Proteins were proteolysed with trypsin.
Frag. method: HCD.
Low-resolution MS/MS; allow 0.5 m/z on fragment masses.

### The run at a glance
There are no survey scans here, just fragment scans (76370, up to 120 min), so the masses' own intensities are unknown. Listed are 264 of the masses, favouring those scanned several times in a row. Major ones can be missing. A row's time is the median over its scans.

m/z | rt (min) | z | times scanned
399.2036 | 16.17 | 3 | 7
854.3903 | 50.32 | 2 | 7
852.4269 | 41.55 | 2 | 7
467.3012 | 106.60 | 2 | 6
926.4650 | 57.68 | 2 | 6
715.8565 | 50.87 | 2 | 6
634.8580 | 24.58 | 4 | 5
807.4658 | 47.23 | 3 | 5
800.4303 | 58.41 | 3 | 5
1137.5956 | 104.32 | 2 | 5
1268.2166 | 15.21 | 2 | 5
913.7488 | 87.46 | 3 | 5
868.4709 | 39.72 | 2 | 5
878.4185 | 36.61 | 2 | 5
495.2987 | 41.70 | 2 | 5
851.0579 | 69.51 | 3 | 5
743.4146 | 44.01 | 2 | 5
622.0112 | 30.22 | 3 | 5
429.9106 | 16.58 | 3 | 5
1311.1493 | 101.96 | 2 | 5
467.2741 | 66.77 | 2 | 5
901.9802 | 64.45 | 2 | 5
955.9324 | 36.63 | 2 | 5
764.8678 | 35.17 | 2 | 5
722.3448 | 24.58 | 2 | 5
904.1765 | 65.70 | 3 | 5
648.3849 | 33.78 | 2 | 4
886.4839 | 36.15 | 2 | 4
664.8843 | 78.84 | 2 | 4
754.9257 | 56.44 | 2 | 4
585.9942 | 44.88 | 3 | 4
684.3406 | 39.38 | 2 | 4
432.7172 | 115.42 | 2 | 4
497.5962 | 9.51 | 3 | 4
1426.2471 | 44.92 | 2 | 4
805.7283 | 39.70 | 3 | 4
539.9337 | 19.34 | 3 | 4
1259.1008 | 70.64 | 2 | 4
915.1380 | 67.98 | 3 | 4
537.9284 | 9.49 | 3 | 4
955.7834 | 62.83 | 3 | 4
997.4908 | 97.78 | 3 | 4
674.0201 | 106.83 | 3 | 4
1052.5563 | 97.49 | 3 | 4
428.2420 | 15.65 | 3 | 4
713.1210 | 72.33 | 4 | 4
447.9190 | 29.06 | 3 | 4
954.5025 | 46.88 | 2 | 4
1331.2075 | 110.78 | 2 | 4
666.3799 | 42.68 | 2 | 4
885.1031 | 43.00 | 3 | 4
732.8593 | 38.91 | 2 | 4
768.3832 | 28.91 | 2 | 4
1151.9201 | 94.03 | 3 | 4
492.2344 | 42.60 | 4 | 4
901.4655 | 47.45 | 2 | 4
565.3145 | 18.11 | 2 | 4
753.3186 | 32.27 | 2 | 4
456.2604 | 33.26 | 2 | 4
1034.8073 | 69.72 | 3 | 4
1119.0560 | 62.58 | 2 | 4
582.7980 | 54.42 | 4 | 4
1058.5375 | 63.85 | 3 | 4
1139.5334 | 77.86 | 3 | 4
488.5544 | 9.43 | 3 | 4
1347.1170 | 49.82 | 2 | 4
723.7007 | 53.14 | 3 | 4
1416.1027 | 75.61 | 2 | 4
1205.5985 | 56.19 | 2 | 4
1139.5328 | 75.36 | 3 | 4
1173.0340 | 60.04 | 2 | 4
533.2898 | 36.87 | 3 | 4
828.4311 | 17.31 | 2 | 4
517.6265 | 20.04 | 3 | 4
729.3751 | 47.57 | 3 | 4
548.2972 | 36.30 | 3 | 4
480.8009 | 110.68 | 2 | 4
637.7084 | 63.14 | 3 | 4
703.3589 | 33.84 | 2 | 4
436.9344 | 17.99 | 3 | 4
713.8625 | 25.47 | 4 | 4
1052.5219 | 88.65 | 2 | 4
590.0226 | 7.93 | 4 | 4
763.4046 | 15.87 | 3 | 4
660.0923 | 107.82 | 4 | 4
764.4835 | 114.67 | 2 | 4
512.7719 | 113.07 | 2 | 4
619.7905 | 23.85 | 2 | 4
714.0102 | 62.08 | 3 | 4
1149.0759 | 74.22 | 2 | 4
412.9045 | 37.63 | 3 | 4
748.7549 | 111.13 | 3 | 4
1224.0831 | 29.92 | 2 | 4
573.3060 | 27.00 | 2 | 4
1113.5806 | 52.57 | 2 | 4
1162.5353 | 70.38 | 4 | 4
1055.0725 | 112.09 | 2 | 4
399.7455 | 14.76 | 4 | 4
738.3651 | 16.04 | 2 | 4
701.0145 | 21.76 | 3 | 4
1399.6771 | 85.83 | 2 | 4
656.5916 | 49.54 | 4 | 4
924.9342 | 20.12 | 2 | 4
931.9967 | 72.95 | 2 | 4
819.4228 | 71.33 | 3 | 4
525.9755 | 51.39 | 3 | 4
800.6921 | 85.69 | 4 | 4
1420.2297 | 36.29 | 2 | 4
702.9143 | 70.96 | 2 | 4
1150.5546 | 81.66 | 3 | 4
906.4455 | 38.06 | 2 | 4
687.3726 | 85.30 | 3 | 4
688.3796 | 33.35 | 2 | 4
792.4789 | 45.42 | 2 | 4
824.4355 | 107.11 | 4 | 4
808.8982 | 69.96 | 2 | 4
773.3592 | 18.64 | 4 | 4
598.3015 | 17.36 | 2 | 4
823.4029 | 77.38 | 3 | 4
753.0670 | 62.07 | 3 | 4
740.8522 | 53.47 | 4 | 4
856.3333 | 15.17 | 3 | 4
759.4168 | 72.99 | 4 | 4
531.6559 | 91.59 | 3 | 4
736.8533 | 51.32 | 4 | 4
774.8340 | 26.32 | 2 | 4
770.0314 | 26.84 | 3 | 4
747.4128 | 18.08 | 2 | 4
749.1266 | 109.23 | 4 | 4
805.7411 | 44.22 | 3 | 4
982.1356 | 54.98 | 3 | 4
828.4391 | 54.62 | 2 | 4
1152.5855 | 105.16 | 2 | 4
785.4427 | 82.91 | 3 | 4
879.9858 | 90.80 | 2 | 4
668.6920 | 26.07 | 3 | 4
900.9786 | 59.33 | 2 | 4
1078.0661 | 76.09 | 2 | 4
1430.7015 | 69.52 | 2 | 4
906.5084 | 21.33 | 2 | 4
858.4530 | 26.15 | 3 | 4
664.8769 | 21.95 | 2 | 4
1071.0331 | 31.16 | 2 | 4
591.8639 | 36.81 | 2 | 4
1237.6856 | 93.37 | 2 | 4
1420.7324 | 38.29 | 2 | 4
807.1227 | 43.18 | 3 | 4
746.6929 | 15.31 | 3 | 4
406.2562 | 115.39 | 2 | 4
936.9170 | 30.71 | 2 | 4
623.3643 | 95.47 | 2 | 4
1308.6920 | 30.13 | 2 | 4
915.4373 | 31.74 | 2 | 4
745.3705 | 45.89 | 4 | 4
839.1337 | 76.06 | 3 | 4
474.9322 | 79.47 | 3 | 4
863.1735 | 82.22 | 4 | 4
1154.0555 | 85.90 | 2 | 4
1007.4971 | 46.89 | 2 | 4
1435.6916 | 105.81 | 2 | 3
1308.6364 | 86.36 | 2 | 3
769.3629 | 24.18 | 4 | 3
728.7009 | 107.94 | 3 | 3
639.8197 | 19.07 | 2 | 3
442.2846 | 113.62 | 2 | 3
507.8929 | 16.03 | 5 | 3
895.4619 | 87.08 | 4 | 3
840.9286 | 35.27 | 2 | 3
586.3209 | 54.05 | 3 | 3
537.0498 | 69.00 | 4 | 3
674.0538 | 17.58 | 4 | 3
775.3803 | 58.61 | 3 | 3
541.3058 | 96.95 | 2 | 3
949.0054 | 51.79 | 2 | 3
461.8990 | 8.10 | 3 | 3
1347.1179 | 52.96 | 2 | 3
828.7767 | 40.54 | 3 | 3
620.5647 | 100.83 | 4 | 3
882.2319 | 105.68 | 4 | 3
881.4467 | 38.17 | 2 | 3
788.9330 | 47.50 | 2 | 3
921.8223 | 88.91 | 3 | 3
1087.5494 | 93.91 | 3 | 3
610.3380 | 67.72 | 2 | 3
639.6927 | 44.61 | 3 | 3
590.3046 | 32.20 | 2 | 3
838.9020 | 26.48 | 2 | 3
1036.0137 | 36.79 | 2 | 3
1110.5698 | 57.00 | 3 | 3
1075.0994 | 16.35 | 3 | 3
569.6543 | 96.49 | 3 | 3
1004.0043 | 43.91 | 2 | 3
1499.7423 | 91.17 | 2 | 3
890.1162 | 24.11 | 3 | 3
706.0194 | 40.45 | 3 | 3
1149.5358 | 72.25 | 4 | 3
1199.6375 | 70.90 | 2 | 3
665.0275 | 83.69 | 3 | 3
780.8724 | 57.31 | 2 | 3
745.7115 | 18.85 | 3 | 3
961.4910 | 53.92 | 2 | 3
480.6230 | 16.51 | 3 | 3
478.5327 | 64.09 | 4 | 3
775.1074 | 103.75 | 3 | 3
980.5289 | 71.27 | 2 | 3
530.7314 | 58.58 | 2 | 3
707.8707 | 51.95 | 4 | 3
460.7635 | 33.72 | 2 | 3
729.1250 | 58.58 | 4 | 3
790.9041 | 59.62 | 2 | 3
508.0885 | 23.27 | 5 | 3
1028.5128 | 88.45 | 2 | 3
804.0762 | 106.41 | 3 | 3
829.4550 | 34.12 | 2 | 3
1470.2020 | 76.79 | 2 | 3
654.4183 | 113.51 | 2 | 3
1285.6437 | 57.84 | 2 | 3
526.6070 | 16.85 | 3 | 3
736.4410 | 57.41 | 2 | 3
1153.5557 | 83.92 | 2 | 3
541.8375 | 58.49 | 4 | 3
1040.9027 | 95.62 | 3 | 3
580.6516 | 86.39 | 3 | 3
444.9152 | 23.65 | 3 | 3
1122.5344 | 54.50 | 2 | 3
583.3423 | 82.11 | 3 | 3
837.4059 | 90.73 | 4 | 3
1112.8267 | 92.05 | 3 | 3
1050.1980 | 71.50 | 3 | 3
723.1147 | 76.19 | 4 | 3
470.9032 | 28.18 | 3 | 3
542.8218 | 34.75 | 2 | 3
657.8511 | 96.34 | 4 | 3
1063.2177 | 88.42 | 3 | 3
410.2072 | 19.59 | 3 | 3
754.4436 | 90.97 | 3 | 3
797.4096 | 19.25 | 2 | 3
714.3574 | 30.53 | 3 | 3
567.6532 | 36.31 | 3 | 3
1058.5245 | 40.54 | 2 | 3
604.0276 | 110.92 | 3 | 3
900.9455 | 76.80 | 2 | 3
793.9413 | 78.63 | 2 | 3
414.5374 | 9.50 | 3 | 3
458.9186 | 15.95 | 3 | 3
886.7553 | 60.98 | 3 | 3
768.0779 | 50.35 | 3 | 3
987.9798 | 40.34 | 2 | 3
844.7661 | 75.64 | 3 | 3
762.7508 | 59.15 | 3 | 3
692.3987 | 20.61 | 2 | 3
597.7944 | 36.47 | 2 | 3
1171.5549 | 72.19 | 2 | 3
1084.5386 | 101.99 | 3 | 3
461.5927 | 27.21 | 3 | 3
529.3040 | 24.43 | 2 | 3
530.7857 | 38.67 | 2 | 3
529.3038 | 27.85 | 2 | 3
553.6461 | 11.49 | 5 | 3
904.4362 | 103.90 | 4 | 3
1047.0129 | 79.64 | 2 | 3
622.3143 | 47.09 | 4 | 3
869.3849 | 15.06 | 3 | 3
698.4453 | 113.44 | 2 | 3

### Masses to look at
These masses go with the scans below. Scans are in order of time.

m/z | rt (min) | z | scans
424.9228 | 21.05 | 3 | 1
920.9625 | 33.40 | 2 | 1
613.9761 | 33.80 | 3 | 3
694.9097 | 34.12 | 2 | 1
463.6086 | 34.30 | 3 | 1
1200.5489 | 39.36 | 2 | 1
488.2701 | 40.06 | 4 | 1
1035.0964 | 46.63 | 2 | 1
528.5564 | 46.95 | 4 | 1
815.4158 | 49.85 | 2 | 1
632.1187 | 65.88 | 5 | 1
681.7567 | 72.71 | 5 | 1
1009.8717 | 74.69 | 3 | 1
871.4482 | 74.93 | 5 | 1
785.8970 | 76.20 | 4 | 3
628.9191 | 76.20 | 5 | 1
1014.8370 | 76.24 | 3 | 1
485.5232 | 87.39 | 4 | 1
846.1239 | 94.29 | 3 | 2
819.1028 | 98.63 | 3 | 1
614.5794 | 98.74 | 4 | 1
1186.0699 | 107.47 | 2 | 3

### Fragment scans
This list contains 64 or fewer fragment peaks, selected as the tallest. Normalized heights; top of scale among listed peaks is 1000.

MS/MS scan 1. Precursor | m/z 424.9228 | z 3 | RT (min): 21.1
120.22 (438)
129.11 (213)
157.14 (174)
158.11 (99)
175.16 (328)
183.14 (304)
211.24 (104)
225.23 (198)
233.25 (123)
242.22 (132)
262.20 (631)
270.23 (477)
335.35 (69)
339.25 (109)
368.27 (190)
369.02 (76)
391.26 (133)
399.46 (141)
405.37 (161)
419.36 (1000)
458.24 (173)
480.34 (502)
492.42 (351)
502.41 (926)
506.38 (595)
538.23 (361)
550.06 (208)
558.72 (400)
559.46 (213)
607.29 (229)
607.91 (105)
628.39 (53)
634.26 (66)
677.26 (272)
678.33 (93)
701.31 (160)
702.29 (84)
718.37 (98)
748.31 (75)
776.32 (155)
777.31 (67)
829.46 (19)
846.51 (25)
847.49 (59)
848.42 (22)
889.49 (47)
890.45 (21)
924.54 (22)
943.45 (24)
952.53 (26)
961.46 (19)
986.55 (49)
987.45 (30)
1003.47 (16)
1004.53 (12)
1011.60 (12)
What each peak is: 120.22 [Imm-F], 129.11 [a1], 157.14 [y1-H2O], 175.16 [y1], 242.22 [a2], 262.20 [y2], 270.23 [b2], 335.35 [y8(3+)], 339.25 [a3], 368.27 [b6(2+)], 391.26 [y3], 480.34 [b4], 502.41 [y8(2+)], 506.38 [b8(2+)], 538.23 [y4], 550.06 [b9(2+) or y9-H2O(2+)], 558.72 [y9(2+)], 889.49 [y7-NH3], 890.45 [y7-NH3 13C], 986.55 [y8-NH3], 987.45 [y8-NH3 13C], 1011.60 [b8]
Assignment: RIPLVRFESR
How sure: secure, 99%

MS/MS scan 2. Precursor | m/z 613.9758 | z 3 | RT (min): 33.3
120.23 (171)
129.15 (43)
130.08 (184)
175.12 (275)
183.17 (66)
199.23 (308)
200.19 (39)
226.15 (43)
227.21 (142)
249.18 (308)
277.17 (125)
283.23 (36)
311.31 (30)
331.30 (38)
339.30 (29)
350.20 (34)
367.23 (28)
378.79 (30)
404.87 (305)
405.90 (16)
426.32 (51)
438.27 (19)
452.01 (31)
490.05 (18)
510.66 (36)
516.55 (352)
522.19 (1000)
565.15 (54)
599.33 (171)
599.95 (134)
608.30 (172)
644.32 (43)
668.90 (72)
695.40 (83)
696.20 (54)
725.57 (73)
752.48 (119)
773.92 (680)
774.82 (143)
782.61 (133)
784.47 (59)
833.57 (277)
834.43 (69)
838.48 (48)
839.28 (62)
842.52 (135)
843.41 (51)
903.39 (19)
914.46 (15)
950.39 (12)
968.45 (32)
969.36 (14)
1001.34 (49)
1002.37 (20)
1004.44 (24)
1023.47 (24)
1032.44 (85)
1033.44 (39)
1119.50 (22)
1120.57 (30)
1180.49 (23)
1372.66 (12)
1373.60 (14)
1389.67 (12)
What each peak is: 120.23 [Imm-F], 175.12 [y1], 249.18 [a2], 277.17 [b2], 331.30 [y6(2+)], 404.87 [y7(2+)], 516.55 [b8(2+)], 522.19 [y13(3+)], 565.15 [y14(3+)], 599.33 [y10(2+)], 608.30 [prec-H2O(3+)], 644.32 [y6-NH3], 782.61 [y13(2+)], 833.57 [b14(2+)], 903.39 [b7], 1032.44 [b8], 1033.44 [b8 13C], 1180.49 [y10-NH3]
Assignment: FEPIRPYEFTGRGDR
How sure: secure, 99%

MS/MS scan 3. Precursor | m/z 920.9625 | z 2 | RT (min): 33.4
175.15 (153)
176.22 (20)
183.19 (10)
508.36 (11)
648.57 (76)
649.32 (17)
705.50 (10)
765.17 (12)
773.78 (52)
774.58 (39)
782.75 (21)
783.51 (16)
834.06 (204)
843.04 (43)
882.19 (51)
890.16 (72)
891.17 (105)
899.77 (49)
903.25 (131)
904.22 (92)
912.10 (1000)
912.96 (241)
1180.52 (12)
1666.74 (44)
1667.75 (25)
What each peak is: 175.15 [y1], 782.75 [y13(2+)], 903.25 [b7], 904.22 [b7 13C], 1180.52 [y10-NH3]
Assignment: FEPIRPYEFTGRGDR at M+1
How sure: uncertain, 60%

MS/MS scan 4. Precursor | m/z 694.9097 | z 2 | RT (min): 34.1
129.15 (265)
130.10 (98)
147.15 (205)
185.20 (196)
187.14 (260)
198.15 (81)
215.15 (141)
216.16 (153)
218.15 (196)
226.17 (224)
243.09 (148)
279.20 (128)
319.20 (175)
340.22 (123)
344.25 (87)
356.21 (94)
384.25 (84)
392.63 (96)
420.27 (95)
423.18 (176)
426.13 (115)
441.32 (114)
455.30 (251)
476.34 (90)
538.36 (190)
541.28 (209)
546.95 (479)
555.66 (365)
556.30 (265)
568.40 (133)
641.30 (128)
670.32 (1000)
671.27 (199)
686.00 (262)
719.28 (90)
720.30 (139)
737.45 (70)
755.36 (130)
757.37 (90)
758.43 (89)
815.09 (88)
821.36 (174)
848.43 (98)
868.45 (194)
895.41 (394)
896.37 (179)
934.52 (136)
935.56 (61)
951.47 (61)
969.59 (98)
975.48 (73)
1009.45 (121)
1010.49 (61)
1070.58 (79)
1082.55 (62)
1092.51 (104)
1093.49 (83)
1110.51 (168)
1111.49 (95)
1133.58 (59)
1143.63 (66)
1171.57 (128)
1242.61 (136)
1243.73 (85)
What each peak is: 129.15 [y1-H2O], 147.15 [y1], 218.15 [y2], 319.20 [y3], 420.27 [y4], 541.28 [b5], 686.00 [prec-H2O(2+)], 737.45 [b7-H2O], 755.36 [b7], 848.43 [y8], 868.45 [b8], 951.47 [b9-H2O], 969.59 [b9], 1070.58 [b10], 1133.58 [y11], 1143.63 [a11], 1171.57 [b11], 1242.61 [b12], 1243.73 [b12 13C]
Assignment: VRGLDITITTTAK
How sure: secure, 99%

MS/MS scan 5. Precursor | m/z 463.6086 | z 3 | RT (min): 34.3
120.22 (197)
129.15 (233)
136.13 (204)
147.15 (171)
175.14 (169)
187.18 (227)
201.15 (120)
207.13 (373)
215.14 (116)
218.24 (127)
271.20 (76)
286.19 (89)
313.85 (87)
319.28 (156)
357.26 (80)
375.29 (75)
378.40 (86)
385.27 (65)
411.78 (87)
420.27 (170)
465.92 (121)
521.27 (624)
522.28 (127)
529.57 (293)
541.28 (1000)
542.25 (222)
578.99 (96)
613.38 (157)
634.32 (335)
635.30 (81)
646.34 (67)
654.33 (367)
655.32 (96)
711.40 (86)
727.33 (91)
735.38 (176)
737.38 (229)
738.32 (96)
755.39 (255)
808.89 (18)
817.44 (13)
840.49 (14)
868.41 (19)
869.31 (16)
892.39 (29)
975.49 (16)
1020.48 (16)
Same neutral mass as scan 4, in a different charge state and at about the same time. Recurring here: scan 4's b5, b7, b8, y1, y2 and y4.
What each peak is: 147.15 [y1], 201.15 [y2-NH3], 218.24 [y2], 271.20 [b5(2+)], 319.28 [y3 or b6-NH3(2+)], 378.40 [b7(2+)], 420.27 [y4], 521.27 [y5], 522.28 [y5 13C], 541.28 [b5], 542.25 [b5 13C], 634.32 [y6], 635.30 [y6 13C], 654.33 [b6], 655.32 [b6 13C], 735.38 [y7], 737.38 [b7-H2O], 738.32 [b7-H2O 13C], 755.39 [b7], 868.41 [b8]
Assignment: VRGLDITITTTAK
How sure: secure, 99%

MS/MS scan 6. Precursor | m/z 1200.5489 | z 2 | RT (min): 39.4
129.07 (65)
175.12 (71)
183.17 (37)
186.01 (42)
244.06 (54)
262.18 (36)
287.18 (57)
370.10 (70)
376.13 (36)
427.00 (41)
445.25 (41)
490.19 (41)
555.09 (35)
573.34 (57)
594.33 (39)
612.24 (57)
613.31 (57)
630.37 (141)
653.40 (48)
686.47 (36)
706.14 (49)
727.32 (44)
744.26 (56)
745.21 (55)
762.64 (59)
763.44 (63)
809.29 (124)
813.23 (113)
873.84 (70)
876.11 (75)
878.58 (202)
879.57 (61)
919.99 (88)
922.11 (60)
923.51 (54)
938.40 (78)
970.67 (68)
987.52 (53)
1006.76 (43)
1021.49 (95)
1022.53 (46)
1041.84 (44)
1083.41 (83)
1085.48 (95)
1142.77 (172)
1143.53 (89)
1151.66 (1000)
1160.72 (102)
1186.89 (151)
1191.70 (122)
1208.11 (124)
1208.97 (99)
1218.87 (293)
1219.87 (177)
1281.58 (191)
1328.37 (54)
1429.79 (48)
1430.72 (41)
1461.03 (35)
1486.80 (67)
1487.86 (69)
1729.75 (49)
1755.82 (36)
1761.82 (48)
What each peak is: 175.12 [y1], 186.01 [b2], 244.06 [y2-H2O], 262.18 [y2], 287.18 [b3], 370.10 [b4-H2O], 376.13 [y3], 445.25 [b5], 490.19 [y4], 573.34 [b6], 612.24 [b7-H2O], 613.31 [b7-NH3], 630.37 [b7], 653.40 [y5], 727.32 [b8], 809.29 [y7], 938.40 [y8], 1021.49 [b11-H3PO4], 1022.53 [b11-H3PO4 13C], 1085.48 [y9], 1151.66 [prec-H3PO4(2+)], 1191.70 [prec-H2O(2+)], 1281.58 [y11]
Assignment: GQTTGKGPPQS(+79.97)PVFEGVYNNSR
How sure: secure, 98%

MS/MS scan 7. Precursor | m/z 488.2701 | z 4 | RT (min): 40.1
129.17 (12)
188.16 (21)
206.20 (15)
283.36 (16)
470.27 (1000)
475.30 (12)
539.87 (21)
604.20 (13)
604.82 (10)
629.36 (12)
What each peak is: none made
Assignment: AERVHELN(+0.98)EEIGKLLAK
How sure: outside chance, 35%

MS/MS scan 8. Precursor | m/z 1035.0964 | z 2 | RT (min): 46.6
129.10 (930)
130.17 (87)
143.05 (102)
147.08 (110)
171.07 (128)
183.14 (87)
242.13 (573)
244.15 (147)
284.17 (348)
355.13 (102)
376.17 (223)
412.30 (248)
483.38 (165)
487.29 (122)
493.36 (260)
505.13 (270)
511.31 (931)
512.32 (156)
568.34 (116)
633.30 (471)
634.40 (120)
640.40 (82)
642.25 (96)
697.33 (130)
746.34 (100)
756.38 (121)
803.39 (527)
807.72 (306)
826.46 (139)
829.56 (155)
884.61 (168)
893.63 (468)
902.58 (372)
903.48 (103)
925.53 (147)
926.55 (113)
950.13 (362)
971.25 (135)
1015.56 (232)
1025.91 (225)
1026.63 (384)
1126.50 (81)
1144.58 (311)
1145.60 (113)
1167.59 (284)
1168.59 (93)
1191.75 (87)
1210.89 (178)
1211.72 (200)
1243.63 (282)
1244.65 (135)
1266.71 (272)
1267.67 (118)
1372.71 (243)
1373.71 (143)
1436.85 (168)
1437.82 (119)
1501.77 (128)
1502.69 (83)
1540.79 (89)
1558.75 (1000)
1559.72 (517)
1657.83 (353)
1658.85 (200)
What each peak is: 129.10 [y1-H2O], 143.05 [a2], 147.08 [y1], 171.07 [b2], 284.17 [b3], 376.17 [y3], 412.30 [b4], 483.38 [a5], 487.29 [y4-H2O], 493.36 [b5-H2O], 505.13 [y4], 511.31 [b5], 512.32 [b5 13C], 568.34 [b6], 633.30 [y5], 634.40 [y5 13C], 697.33 [b7], 746.34 [y6], 803.39 [y7], 826.46 [b8], 829.56 [y15(2+)], 884.61 [y16-H2O(2+) or y8-H2O], 893.63 [y16(2+)], 902.58 [y8], 903.48 [y8 13C], 925.53 [b9], 950.13 [y17(2+)], 1015.56 [y9], 1025.91 [prec-H2O(2+)], 1126.50 [y10-H2O], 1144.58 [y10], 1145.60 [y10 13C], 1167.59 [b11], 1168.59 [b11 13C], 1243.63 [y11], 1244.65 [y11 13C], 1266.71 [b12], 1267.67 [b12 13C], 1372.71 [y12], 1373.71 [y12 13C], 1436.85 [b14], 1437.82 [b14 13C], 1501.77 [y13], 1502.69 [y13 13C], 1540.79 [y14-H2O], 1558.75 [y14], 1559.72 [y14 13C], 1657.83 [y15], 1658.85 [y15 13C]
Assignment: GIIKVGEEVEIVGIKETQK
How sure: secure, 99%

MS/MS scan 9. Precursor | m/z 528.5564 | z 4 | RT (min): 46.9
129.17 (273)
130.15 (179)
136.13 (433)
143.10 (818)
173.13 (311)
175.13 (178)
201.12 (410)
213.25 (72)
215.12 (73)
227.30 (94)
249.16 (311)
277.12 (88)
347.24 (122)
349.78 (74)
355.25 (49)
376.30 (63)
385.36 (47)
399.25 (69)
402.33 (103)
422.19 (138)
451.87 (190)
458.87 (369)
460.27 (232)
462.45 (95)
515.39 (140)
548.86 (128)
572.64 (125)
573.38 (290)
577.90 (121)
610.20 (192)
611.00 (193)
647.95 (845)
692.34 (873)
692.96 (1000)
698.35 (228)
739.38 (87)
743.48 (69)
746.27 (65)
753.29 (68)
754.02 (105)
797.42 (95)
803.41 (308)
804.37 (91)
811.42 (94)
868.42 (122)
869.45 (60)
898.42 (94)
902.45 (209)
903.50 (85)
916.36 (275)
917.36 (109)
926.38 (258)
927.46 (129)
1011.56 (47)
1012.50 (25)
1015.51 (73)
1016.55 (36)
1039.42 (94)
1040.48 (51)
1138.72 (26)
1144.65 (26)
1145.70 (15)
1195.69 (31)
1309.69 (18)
What each peak is: 129.17 [y1-H2O or y2-H2O(2+)], 213.25 [b2], 277.12 [b5(2+)], 376.30 [y3], 402.33 [y7(2+)], 451.87 [y8(2+)], 548.86 [b10(2+)], 572.64 [y10(2+)], 610.20 [b6], 739.38 [b7], 746.27 [y6], 803.41 [y7], 804.37 [y7 13C], 868.42 [b8 or b16(2+)], 902.45 [y8], 903.50 [y8 13C], 1015.51 [y9], 1016.55 [y9 13C], 1144.65 [y10], 1145.70 [y10 13C]
Assignment: (+42.01)-GIIKVGEEVEIVGIKETQK
How sure: outside chance, 25%
Not ruled out: GIIK(+42.01)VGEEVEIVGIKETQK, outside chance, 15%
These differ only in where the modification sits.

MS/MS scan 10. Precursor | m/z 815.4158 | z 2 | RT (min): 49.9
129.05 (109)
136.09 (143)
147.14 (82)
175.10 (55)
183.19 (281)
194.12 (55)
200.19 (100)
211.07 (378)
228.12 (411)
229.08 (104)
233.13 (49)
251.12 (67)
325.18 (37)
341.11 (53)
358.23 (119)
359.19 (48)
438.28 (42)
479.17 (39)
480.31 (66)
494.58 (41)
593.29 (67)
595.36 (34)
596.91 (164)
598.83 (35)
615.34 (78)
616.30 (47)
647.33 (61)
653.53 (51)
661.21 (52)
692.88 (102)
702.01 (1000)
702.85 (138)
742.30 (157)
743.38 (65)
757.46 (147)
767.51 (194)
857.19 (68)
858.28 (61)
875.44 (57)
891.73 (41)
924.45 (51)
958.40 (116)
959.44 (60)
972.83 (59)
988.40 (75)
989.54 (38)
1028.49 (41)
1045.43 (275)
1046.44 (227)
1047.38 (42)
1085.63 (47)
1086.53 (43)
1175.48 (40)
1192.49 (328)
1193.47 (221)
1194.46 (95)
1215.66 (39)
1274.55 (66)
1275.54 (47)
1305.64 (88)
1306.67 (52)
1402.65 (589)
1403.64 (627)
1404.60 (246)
What each peak is: 129.05 [y1-H2O], 136.09 [Imm-Y], 147.14 [y1], 200.19 [a2], 211.07 [b2-NH3], 228.12 [b2], 325.18 [b3], 438.28 [b4], 595.36 [y4], 596.91 [y9(2+)], 692.88 [y11-H2O(2+)], 702.01 [y11(2+)], 742.30 [y5], 743.38 [y5 13C], 958.40 [y7], 959.44 [y7 13C], 1028.49 [y8-NH3], 1045.43 [y8], 1046.44 [y8 13C], 1175.48 [y9-NH3], 1192.49 [y9], 1193.47 [y9 13C], 1305.64 [y10], 1306.67 [y10 13C], 1402.65 [y11], 1403.64 [y11 13C]
Assignment: VQPLFSTDFYREK
How sure: secure, 99%

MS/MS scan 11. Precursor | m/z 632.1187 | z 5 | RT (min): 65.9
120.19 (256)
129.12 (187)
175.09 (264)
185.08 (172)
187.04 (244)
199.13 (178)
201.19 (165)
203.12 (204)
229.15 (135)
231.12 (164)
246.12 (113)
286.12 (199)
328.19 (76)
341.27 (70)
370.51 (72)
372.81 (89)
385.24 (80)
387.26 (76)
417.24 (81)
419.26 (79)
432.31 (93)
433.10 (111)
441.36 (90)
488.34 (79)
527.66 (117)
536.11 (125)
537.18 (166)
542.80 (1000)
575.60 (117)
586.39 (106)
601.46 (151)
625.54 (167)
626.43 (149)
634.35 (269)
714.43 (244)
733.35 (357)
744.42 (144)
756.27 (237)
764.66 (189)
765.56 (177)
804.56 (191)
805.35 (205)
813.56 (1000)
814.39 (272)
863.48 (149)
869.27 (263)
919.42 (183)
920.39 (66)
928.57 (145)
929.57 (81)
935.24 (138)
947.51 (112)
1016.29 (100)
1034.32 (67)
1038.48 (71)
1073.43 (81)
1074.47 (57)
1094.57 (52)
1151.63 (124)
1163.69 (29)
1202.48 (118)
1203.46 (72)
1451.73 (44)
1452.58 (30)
What each peak is: 120.19 [Imm-F], 175.09 [y1], 536.11 [y9(2+)], 542.80 [y14(3+)], 714.43 [y12(2+) or y19(3+)], 756.27 [b6], 804.56 [y14-H2O(2+)], 813.56 [y14(2+)], 869.27 [b7], 928.57 [y16(2+)], 1016.29 [b8], 1073.43 [b9], 1074.47 [b9 13C], 1151.63 [y10-H2O], 1202.48 [b10], 1203.46 [b10 13C]
Assignment: LHNM(+15.99)EDLFGEVMVPTEEVVEIRGGQRR
How sure: secure, 99%

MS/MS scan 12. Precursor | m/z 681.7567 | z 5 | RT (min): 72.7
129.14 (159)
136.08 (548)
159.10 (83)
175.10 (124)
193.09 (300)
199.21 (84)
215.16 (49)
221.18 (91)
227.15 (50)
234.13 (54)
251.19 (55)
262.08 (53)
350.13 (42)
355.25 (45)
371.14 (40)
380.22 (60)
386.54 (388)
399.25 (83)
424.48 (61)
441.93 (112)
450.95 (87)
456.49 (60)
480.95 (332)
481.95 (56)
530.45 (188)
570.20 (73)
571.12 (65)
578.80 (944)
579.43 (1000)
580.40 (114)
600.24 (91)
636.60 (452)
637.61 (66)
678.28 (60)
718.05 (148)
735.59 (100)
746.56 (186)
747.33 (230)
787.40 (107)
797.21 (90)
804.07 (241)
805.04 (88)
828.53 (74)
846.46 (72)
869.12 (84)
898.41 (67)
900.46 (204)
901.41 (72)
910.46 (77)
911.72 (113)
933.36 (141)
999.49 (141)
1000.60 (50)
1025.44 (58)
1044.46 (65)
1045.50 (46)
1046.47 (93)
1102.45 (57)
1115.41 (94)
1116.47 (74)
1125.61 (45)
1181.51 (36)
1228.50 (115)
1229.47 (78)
What each peak is: 136.08 [Imm-Y], 175.10 [y1], 193.09 [a2], 221.18 [b2], 350.13 [b3], 399.25 [y3-NH3 or y7(2+)], 480.95 [y8(2+)], 530.45 [y9(2+)], 578.80 [y10(2+)], 579.43 [y15(3+)], 600.24 [b5], 636.60 [y11(2+)], 718.05 [y12(2+)], 735.59 [b13(2+)], 746.56 [y13(2+)], 797.21 [y7], 804.07 [y14(2+)], 900.46 [b16(2+)], 911.72 [y16(2+)], 1044.46 [b9], 1045.50 [b9 13C], 1115.41 [b10], 1116.47 [b10 13C], 1228.50 [b11], 1229.47 [b11 13C]
Assignment: GYEIHISDEALKLLSEN(+0.98)GYDPVYGARPLKR
How sure: probable, 90%

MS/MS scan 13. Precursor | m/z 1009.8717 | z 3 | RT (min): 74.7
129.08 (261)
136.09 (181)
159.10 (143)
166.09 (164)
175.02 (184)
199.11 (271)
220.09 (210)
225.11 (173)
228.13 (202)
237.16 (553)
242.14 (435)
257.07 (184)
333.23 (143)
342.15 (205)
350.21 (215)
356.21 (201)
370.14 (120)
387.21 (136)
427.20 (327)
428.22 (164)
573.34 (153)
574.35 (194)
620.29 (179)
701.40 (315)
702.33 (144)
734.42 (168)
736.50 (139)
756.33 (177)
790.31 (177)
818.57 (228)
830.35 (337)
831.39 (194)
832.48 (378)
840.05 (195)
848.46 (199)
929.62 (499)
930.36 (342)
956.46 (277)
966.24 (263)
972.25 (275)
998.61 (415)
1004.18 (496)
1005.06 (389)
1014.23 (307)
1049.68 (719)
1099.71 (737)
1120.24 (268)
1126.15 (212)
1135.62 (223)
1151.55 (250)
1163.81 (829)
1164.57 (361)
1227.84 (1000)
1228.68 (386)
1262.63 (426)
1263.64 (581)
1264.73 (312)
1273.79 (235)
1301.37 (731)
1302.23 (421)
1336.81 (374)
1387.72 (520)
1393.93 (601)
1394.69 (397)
What each peak is: 175.02 [y1], 225.11 [b2-NH3], 242.14 [b2], 356.21 [b3], 427.20 [b4], 574.35 [b5], 830.35 [y7], 929.62 [y25(3+)], 930.36 [b8], 956.46 [y17(2+)], 972.25 [y26(3+)], 1004.18 [prec-H2O(3+)], 1014.23 [y18(2+)], 1049.68 [y19(2+)], 1163.81 [y21(2+) or b21(2+)], 1227.84 [y22(2+)], 1263.64 [b23(2+)], 1301.37 [y23(2+)], 1336.81 [y24(2+)], 1387.72 [y12], 1393.93 [y25(2+)]
Assignment: IQNAFKEVADALALRQSLNDQISAQQR
How sure: secure, 99%

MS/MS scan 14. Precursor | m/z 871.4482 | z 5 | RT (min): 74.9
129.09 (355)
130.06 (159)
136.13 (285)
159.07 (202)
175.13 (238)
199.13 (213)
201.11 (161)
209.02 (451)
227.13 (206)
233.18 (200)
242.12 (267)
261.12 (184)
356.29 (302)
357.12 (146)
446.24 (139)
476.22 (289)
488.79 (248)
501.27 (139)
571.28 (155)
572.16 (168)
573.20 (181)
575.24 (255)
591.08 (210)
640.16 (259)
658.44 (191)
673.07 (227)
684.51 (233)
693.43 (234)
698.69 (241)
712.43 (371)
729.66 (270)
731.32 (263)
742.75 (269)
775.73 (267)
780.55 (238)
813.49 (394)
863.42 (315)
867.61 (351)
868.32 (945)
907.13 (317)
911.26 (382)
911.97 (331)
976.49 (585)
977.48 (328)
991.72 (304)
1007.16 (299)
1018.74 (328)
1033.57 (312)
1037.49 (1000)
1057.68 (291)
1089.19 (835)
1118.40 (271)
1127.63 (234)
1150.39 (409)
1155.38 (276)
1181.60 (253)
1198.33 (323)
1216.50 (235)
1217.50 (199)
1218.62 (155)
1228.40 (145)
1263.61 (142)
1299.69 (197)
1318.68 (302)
What each peak is: 136.13 [Imm-Y], 175.13 [y1], 209.02 [b2], 356.29 [b3], 446.24 [b8(2+)], 476.22 [y4], 488.79 [y8(2+)], 572.16 [b10(2+)], 575.24 [y5], 693.43 [b13(2+)], 712.43 [y6], 813.49 [y7], 867.61 [y23(3+)], 976.49 [y8], 977.48 [y8 13C], 1089.19 [b30(3+)], 1181.60 [b11-H2O], 1198.33 [b22(2+)], 1318.68 [y11]
Assignment: HAFATHLLNHGADLRVVQMLLGHSDLSTTQIYTHVATER
How sure: secure, 99%

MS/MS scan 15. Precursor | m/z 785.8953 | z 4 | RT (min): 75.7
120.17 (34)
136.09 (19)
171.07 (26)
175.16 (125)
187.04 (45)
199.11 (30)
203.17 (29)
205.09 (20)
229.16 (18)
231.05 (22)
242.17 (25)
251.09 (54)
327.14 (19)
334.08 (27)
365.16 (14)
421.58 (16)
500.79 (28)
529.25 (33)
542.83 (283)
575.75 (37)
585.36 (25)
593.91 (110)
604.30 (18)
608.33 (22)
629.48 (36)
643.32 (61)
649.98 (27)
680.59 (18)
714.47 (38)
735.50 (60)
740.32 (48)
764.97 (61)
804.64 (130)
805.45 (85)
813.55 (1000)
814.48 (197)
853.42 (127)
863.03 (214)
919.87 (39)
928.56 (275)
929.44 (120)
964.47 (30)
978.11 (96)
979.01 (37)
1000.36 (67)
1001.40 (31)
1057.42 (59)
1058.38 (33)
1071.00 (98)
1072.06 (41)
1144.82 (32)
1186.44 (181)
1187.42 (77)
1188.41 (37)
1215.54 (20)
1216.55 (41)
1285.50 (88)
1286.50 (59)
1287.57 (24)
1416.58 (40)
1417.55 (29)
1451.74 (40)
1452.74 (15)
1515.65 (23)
Compared with scan 11, this peptide measures about 16.01 Da lighter. Recurring here: scan 11's y1, y14(2+), y14(3+) and y16(2+). Moved by the same mass: that scan's b6 to 740.32, b7 to 853.42, b8 to 1000.36, b9 to 1057.42, b10 to 1186.44.
What each peak is: 120.17 [Imm-F], 175.16 [y1], 251.09 [b2], 365.16 [b3], 500.79 [b8(2+)], 529.25 [b9(2+)], 542.83 [y14(3+)], 585.36 [y10(2+)], 593.91 [b10(2+)], 643.32 [b11(2+)], 649.98 [y11(2+)], 740.32 [b6], 764.97 [y13(2+)], 813.55 [y14(2+)], 853.42 [b7], 863.03 [y15(2+)], 928.56 [y16(2+)], 978.11 [y17(2+)], 1000.36 [b8], 1001.40 [b8 13C], 1057.42 [b9], 1058.38 [b9 13C], 1071.00 [y19(2+)], 1144.82 [y20(2+)], 1186.44 [b10], 1187.42 [b10 13C], 1285.50 [b11], 1286.50 [b11 13C], 1416.58 [b12], 1417.55 [b12 13C], 1515.65 [b13]
Assignment: LHNMEDLFGEVMVPTEEVVEIRGGQRR
How sure: secure, 99%

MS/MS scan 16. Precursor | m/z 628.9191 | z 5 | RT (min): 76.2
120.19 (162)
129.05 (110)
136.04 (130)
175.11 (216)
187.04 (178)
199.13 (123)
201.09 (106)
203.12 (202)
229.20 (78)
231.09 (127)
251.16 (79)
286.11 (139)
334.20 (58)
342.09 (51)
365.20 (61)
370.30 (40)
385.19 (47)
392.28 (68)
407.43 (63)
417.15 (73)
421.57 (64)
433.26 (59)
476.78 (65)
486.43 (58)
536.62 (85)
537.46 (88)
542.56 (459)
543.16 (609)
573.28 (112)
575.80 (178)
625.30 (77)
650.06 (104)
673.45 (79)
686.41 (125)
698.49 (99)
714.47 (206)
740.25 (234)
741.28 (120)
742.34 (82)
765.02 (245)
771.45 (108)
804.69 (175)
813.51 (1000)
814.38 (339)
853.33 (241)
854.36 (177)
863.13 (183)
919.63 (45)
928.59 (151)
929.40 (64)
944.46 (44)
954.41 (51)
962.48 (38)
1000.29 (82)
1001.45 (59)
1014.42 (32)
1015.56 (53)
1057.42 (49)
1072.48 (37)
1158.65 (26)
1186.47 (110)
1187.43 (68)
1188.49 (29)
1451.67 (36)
The same neutral mass as scan 15, in a different charge state. Recurring here: that scan's b10, y1, y11(2+), y13(2+), y14(2+), y14(3+), y15(2+) and y16(2+).
What each peak is: 120.19 [Imm-F], 175.11 [y1], 251.16 [b2], 365.20 [b3], 486.43 [y8(2+)], 542.56 [y14(3+)], 573.28 [y5], 575.80 [y15(3+)], 625.30 [b5], 650.06 [y11(2+)], 714.47 [y12(2+) or y19(3+)], 740.25 [b6], 741.28 [b6 13C], 765.02 [y13(2+)], 813.51 [y14(2+)], 853.33 [b7], 863.13 [y15(2+)], 919.63 [y16-H2O(2+)], 928.59 [y16(2+)], 954.41 [y8-NH3], 1000.29 [b8], 1001.45 [b8 13C], 1057.42 [b9], 1186.47 [b10], 1187.43 [b10 13C]
Assignment: LHNMEDLFGEVMVPTEEVVEIRGGQRR
How sure: secure, 99%

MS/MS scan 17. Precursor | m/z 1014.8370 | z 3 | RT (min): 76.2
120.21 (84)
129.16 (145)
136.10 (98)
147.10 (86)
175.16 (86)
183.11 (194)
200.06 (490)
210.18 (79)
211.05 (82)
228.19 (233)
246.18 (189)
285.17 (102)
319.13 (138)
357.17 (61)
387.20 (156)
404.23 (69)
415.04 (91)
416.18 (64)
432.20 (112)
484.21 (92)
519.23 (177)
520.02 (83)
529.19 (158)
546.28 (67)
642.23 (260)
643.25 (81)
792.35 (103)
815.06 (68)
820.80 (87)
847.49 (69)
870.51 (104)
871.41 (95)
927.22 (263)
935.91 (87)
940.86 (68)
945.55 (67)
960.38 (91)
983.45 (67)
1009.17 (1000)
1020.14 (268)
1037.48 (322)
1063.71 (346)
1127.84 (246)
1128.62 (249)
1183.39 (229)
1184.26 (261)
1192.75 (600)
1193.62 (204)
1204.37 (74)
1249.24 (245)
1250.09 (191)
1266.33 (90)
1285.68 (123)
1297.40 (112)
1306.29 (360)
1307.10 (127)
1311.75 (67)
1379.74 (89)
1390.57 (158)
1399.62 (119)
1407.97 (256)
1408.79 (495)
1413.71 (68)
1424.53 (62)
What each peak is: 120.21 [Imm-F], 129.16 [y1-H2O], 147.10 [y1], 200.06 [a2], 210.18 [b2-H2O], 211.05 [b2-NH3], 228.19 [b2 or y2-H2O], 246.18 [y2], 285.17 [b3], 404.23 [a4], 432.20 [y4 or b4], 519.23 [y5], 529.19 [b5-NH3], 546.28 [b5], 642.23 [b6-NH3], 643.25 [b6-NH3 13C], 820.80 [y14(2+)], 870.51 [y15(2+)], 927.22 [y16(2+)], 1009.17 [prec-H2O(3+)], 1020.14 [y18(2+)], 1037.48 [y9], 1063.71 [y19(2+)], 1192.75 [y21(2+)], 1249.24 [y22(2+)], 1285.68 [b12-H2O], 1306.29 [y23(2+) or b23(2+)], 1379.74 [y24(2+)], 1407.97 [y25(2+)], 1413.71 [y12]
Assignment: QVGFNLEESGELVNLFNDPQRHSADVK
How sure: secure, 99%

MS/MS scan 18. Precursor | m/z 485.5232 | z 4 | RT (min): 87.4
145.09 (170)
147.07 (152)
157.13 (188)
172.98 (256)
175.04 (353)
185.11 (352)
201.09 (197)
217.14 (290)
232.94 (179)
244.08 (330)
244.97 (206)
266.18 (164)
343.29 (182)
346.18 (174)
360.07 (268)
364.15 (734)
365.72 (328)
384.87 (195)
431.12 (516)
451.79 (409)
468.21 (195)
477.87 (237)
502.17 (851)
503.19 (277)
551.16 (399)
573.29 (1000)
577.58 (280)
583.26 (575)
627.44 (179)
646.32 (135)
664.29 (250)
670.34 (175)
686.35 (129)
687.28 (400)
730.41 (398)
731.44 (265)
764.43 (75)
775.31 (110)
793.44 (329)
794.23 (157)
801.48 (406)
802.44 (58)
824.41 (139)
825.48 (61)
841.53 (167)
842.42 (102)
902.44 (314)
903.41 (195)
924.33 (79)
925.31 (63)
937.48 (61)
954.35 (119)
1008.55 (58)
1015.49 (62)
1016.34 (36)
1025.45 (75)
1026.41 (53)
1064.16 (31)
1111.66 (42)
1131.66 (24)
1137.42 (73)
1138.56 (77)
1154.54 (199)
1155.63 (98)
What each peak is: 175.04 [y1], 360.07 [y3], 431.12 [y4], 477.87 [b8(2+)], 502.17 [y5], 503.19 [y5 13C], 573.29 [y6], 577.58 [b10(2+)], 627.44 [b11(2+)], 670.34 [b6], 686.35 [y7], 824.41 [b7-NH3], 825.48 [b7-NH3 13C], 937.48 [b8-NH3], 954.35 [b8], 1008.55 [b9-NH3], 1025.45 [b9], 1026.41 [b9 13C], 1137.42 [b10-NH3], 1154.54 [b10], 1155.63 [b10 13C]
Assignment: RAELEAK(+43.01)LAEVLAAANAR
How sure: probable, 90%

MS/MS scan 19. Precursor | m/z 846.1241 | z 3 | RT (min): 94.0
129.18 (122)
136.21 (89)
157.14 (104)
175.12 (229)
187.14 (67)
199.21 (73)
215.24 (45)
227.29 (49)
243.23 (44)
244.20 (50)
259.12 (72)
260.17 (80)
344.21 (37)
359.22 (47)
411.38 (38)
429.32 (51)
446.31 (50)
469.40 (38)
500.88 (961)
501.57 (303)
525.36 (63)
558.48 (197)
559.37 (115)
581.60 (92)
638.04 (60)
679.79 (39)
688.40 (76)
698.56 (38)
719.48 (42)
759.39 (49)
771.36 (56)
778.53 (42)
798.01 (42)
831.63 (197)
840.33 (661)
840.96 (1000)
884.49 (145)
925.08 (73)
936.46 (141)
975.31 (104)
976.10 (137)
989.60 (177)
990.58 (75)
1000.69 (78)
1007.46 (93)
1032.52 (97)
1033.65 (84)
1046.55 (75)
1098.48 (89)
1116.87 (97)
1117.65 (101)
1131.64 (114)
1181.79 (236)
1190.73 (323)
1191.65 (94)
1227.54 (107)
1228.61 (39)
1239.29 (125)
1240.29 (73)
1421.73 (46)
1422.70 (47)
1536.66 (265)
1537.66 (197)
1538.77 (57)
What each peak is: 129.18 [a1], 136.21 [Imm-Y], 157.14 [y1-H2O], 175.12 [y1], 259.12 [y2-NH3], 344.21 [b3-NH3], 429.32 [y4-NH3], 500.88 [y9(2+)], 558.48 [y10(2+)], 638.04 [b12-H2O(2+)], 688.40 [y6], 840.33 [prec-H2O(3+)], 884.49 [y8-NH3], 925.08 [b17(2+)], 936.46 [b8], 975.31 [y18(2+)], 989.60 [b18(2+) or b9-H2O], 1000.69 [y9], 1007.46 [b9], 1032.52 [y19(2+)], 1098.48 [y10-NH3], 1116.87 [y21(2+)], 1181.79 [b22(2+) or y22-H2O(2+)], 1190.73 [y22(2+)], 1227.54 [y11-NH3], 1228.61 [y11-NH3 13C], 1421.73 [b13], 1422.70 [b13 13C], 1536.66 [b14], 1537.66 [b14 13C]
Assignment: RFGLLGYEAATLEDVGREIGLTR
How sure: secure, 99%

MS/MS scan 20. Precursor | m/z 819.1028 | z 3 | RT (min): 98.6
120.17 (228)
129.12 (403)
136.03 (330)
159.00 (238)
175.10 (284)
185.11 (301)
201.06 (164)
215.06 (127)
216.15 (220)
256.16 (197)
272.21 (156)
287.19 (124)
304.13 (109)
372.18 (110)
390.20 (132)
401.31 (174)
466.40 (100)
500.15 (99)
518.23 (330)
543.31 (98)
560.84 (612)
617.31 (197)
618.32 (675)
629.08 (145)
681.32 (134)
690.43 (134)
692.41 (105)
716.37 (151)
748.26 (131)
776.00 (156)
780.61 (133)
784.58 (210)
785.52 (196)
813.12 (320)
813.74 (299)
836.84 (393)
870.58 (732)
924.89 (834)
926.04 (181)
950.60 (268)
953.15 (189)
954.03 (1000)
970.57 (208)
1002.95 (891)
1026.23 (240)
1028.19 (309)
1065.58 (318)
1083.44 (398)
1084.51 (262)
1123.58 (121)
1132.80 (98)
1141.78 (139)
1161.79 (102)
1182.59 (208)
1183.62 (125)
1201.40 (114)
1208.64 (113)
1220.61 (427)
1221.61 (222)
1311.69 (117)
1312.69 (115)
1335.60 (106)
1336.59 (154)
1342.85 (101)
What each peak is: 136.03 [Imm-Y], 175.10 [y1], 201.06 [b2], 390.20 [b6(2+)], 401.31 [y3], 500.15 [b12(3+)], 560.84 [b9(2+)], 618.32 [b10(2+)], 716.37 [y6], 813.12 [prec-H2O(3+)], 870.58 [b14(2+)], 970.57 [b16(2+)], 1028.19 [b17(2+)], 1220.61 [y10], 1221.61 [y10 13C], 1335.60 [y11]
Assignment: EAHRRELIDDYVELISDLIR
How sure: secure, 99%

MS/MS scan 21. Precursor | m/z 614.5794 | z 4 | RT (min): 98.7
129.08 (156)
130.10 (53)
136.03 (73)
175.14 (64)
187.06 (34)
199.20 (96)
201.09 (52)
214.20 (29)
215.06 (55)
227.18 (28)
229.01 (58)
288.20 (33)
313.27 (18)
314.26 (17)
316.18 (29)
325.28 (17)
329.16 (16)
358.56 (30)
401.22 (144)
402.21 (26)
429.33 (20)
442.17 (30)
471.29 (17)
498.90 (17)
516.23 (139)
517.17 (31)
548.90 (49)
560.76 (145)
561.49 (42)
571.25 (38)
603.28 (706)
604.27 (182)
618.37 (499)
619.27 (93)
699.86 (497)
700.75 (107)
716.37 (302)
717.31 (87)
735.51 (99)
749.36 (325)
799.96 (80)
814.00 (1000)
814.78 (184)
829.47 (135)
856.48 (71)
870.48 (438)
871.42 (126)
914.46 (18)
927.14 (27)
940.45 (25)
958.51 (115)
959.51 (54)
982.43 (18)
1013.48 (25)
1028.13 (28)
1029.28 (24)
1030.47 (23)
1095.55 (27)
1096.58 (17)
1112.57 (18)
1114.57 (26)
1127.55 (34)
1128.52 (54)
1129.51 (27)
Same neutral mass as scan 20, in a different charge state and at about the same time. The peaks in common include that scan's b9(2+), b10(2+), b14(2+), b17(2+), y1, y3 and y6.
What each peak is: 136.03 [Imm-Y], 175.14 [y1], 288.20 [y2], 401.22 [y3], 402.21 [y3 13C], 516.23 [y4], 517.17 [y4 13C], 560.76 [b9(2+)], 603.28 [y5], 604.27 [y5 13C], 618.37 [b10(2+)], 699.86 [b11(2+)], 716.37 [y6], 717.31 [y6 13C], 749.36 [b12(2+)], 814.00 [b13(2+)], 829.47 [y7], 870.48 [b14(2+)], 927.14 [b15(2+)], 940.45 [y8-H2O], 958.51 [y8], 959.51 [y8 13C], 1028.13 [b17(2+)], 1128.52 [y18(2+)]
Assignment: EAHRRELIDDYVELISDLIR
How sure: secure, 99%

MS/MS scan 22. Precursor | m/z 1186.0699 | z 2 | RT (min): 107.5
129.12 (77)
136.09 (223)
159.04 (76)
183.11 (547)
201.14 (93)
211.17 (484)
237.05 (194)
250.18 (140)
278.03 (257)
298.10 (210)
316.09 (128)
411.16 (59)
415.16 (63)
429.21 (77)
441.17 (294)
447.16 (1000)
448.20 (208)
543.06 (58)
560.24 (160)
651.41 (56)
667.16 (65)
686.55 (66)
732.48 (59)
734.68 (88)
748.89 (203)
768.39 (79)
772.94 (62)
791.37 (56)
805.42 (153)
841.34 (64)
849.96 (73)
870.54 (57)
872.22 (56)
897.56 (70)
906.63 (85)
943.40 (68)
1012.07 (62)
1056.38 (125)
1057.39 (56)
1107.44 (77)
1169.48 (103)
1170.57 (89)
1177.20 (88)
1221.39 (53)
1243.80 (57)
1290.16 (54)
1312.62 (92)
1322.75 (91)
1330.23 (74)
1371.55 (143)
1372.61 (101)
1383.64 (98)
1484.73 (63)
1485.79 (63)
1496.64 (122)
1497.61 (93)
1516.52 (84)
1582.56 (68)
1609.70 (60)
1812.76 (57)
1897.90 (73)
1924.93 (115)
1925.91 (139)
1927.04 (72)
What each peak is: 136.09 [Imm-Y], 237.05 [y2], 250.18 [a2], 278.03 [b2], 429.21 [y4-H2O], 441.17 [b3], 447.16 [y4], 448.20 [y4 13C], 560.24 [y5], 748.89 [b13(2+)], 805.42 [b14(2+)], 906.63 [b16(2+)], 1169.48 [a10], 1177.20 [prec-H2O(2+)], 1312.62 [b11], 1383.64 [b12], 1496.64 [b13], 1497.61 [b13 13C], 1609.70 [b14], 1924.93 [b17], 1925.91 [b17 13C]
Assignment: NYYPTTDGREDAIIMALPISM
How sure: secure, 99%

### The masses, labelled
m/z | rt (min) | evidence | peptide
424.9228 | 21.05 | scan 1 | RIPLVRFESR
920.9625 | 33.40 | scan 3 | FEPIRPYEFTGRGDR at M+1 (uncertain)
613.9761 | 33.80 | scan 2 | FEPIRPYEFTGRGDR
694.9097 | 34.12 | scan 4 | VRGLDITITTTAK
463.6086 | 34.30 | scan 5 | VRGLDITITTTAK
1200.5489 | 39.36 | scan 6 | GQTTGKGPPQS(+79.97)PVFEGVYNNSR
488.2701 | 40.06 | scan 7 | AERVHELN(+0.98)EEIGKLLAK (only a guess)
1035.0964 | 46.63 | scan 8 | GIIKVGEEVEIVGIKETQK
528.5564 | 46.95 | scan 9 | (+42.01)-GIIKVGEEVEIVGIKETQK (only a guess)
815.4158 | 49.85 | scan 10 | VQPLFSTDFYREK
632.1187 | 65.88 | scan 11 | LHNM(+15.99)EDLFGEVMVPTEEVVEIRGGQRR
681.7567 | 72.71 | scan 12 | GYEIHISDEALKLLSEN(+0.98)GYDPVYGARPLKR
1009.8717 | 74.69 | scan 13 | IQNAFKEVADALALRQSLNDQISAQQR
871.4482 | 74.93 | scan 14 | HAFATHLLNHGADLRVVQMLLGHSDLSTTQIYTHVATER
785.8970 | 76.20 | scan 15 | LHNMEDLFGEVMVPTEEVVEIRGGQRR
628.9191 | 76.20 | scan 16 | LHNMEDLFGEVMVPTEEVVEIRGGQRR
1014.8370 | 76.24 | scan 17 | QVGFNLEESGELVNLFNDPQRHSADVK
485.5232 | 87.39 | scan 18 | RAELEAK(+43.01)LAEVLAAANAR
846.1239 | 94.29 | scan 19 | RFGLLGYEAATLEDVGREIGLTR
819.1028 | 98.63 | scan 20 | EAHRRELIDDYVELISDLIR
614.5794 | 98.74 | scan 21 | EAHRRELIDDYVELISDLIR
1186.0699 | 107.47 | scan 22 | NYYPTTDGREDAIIMALPISM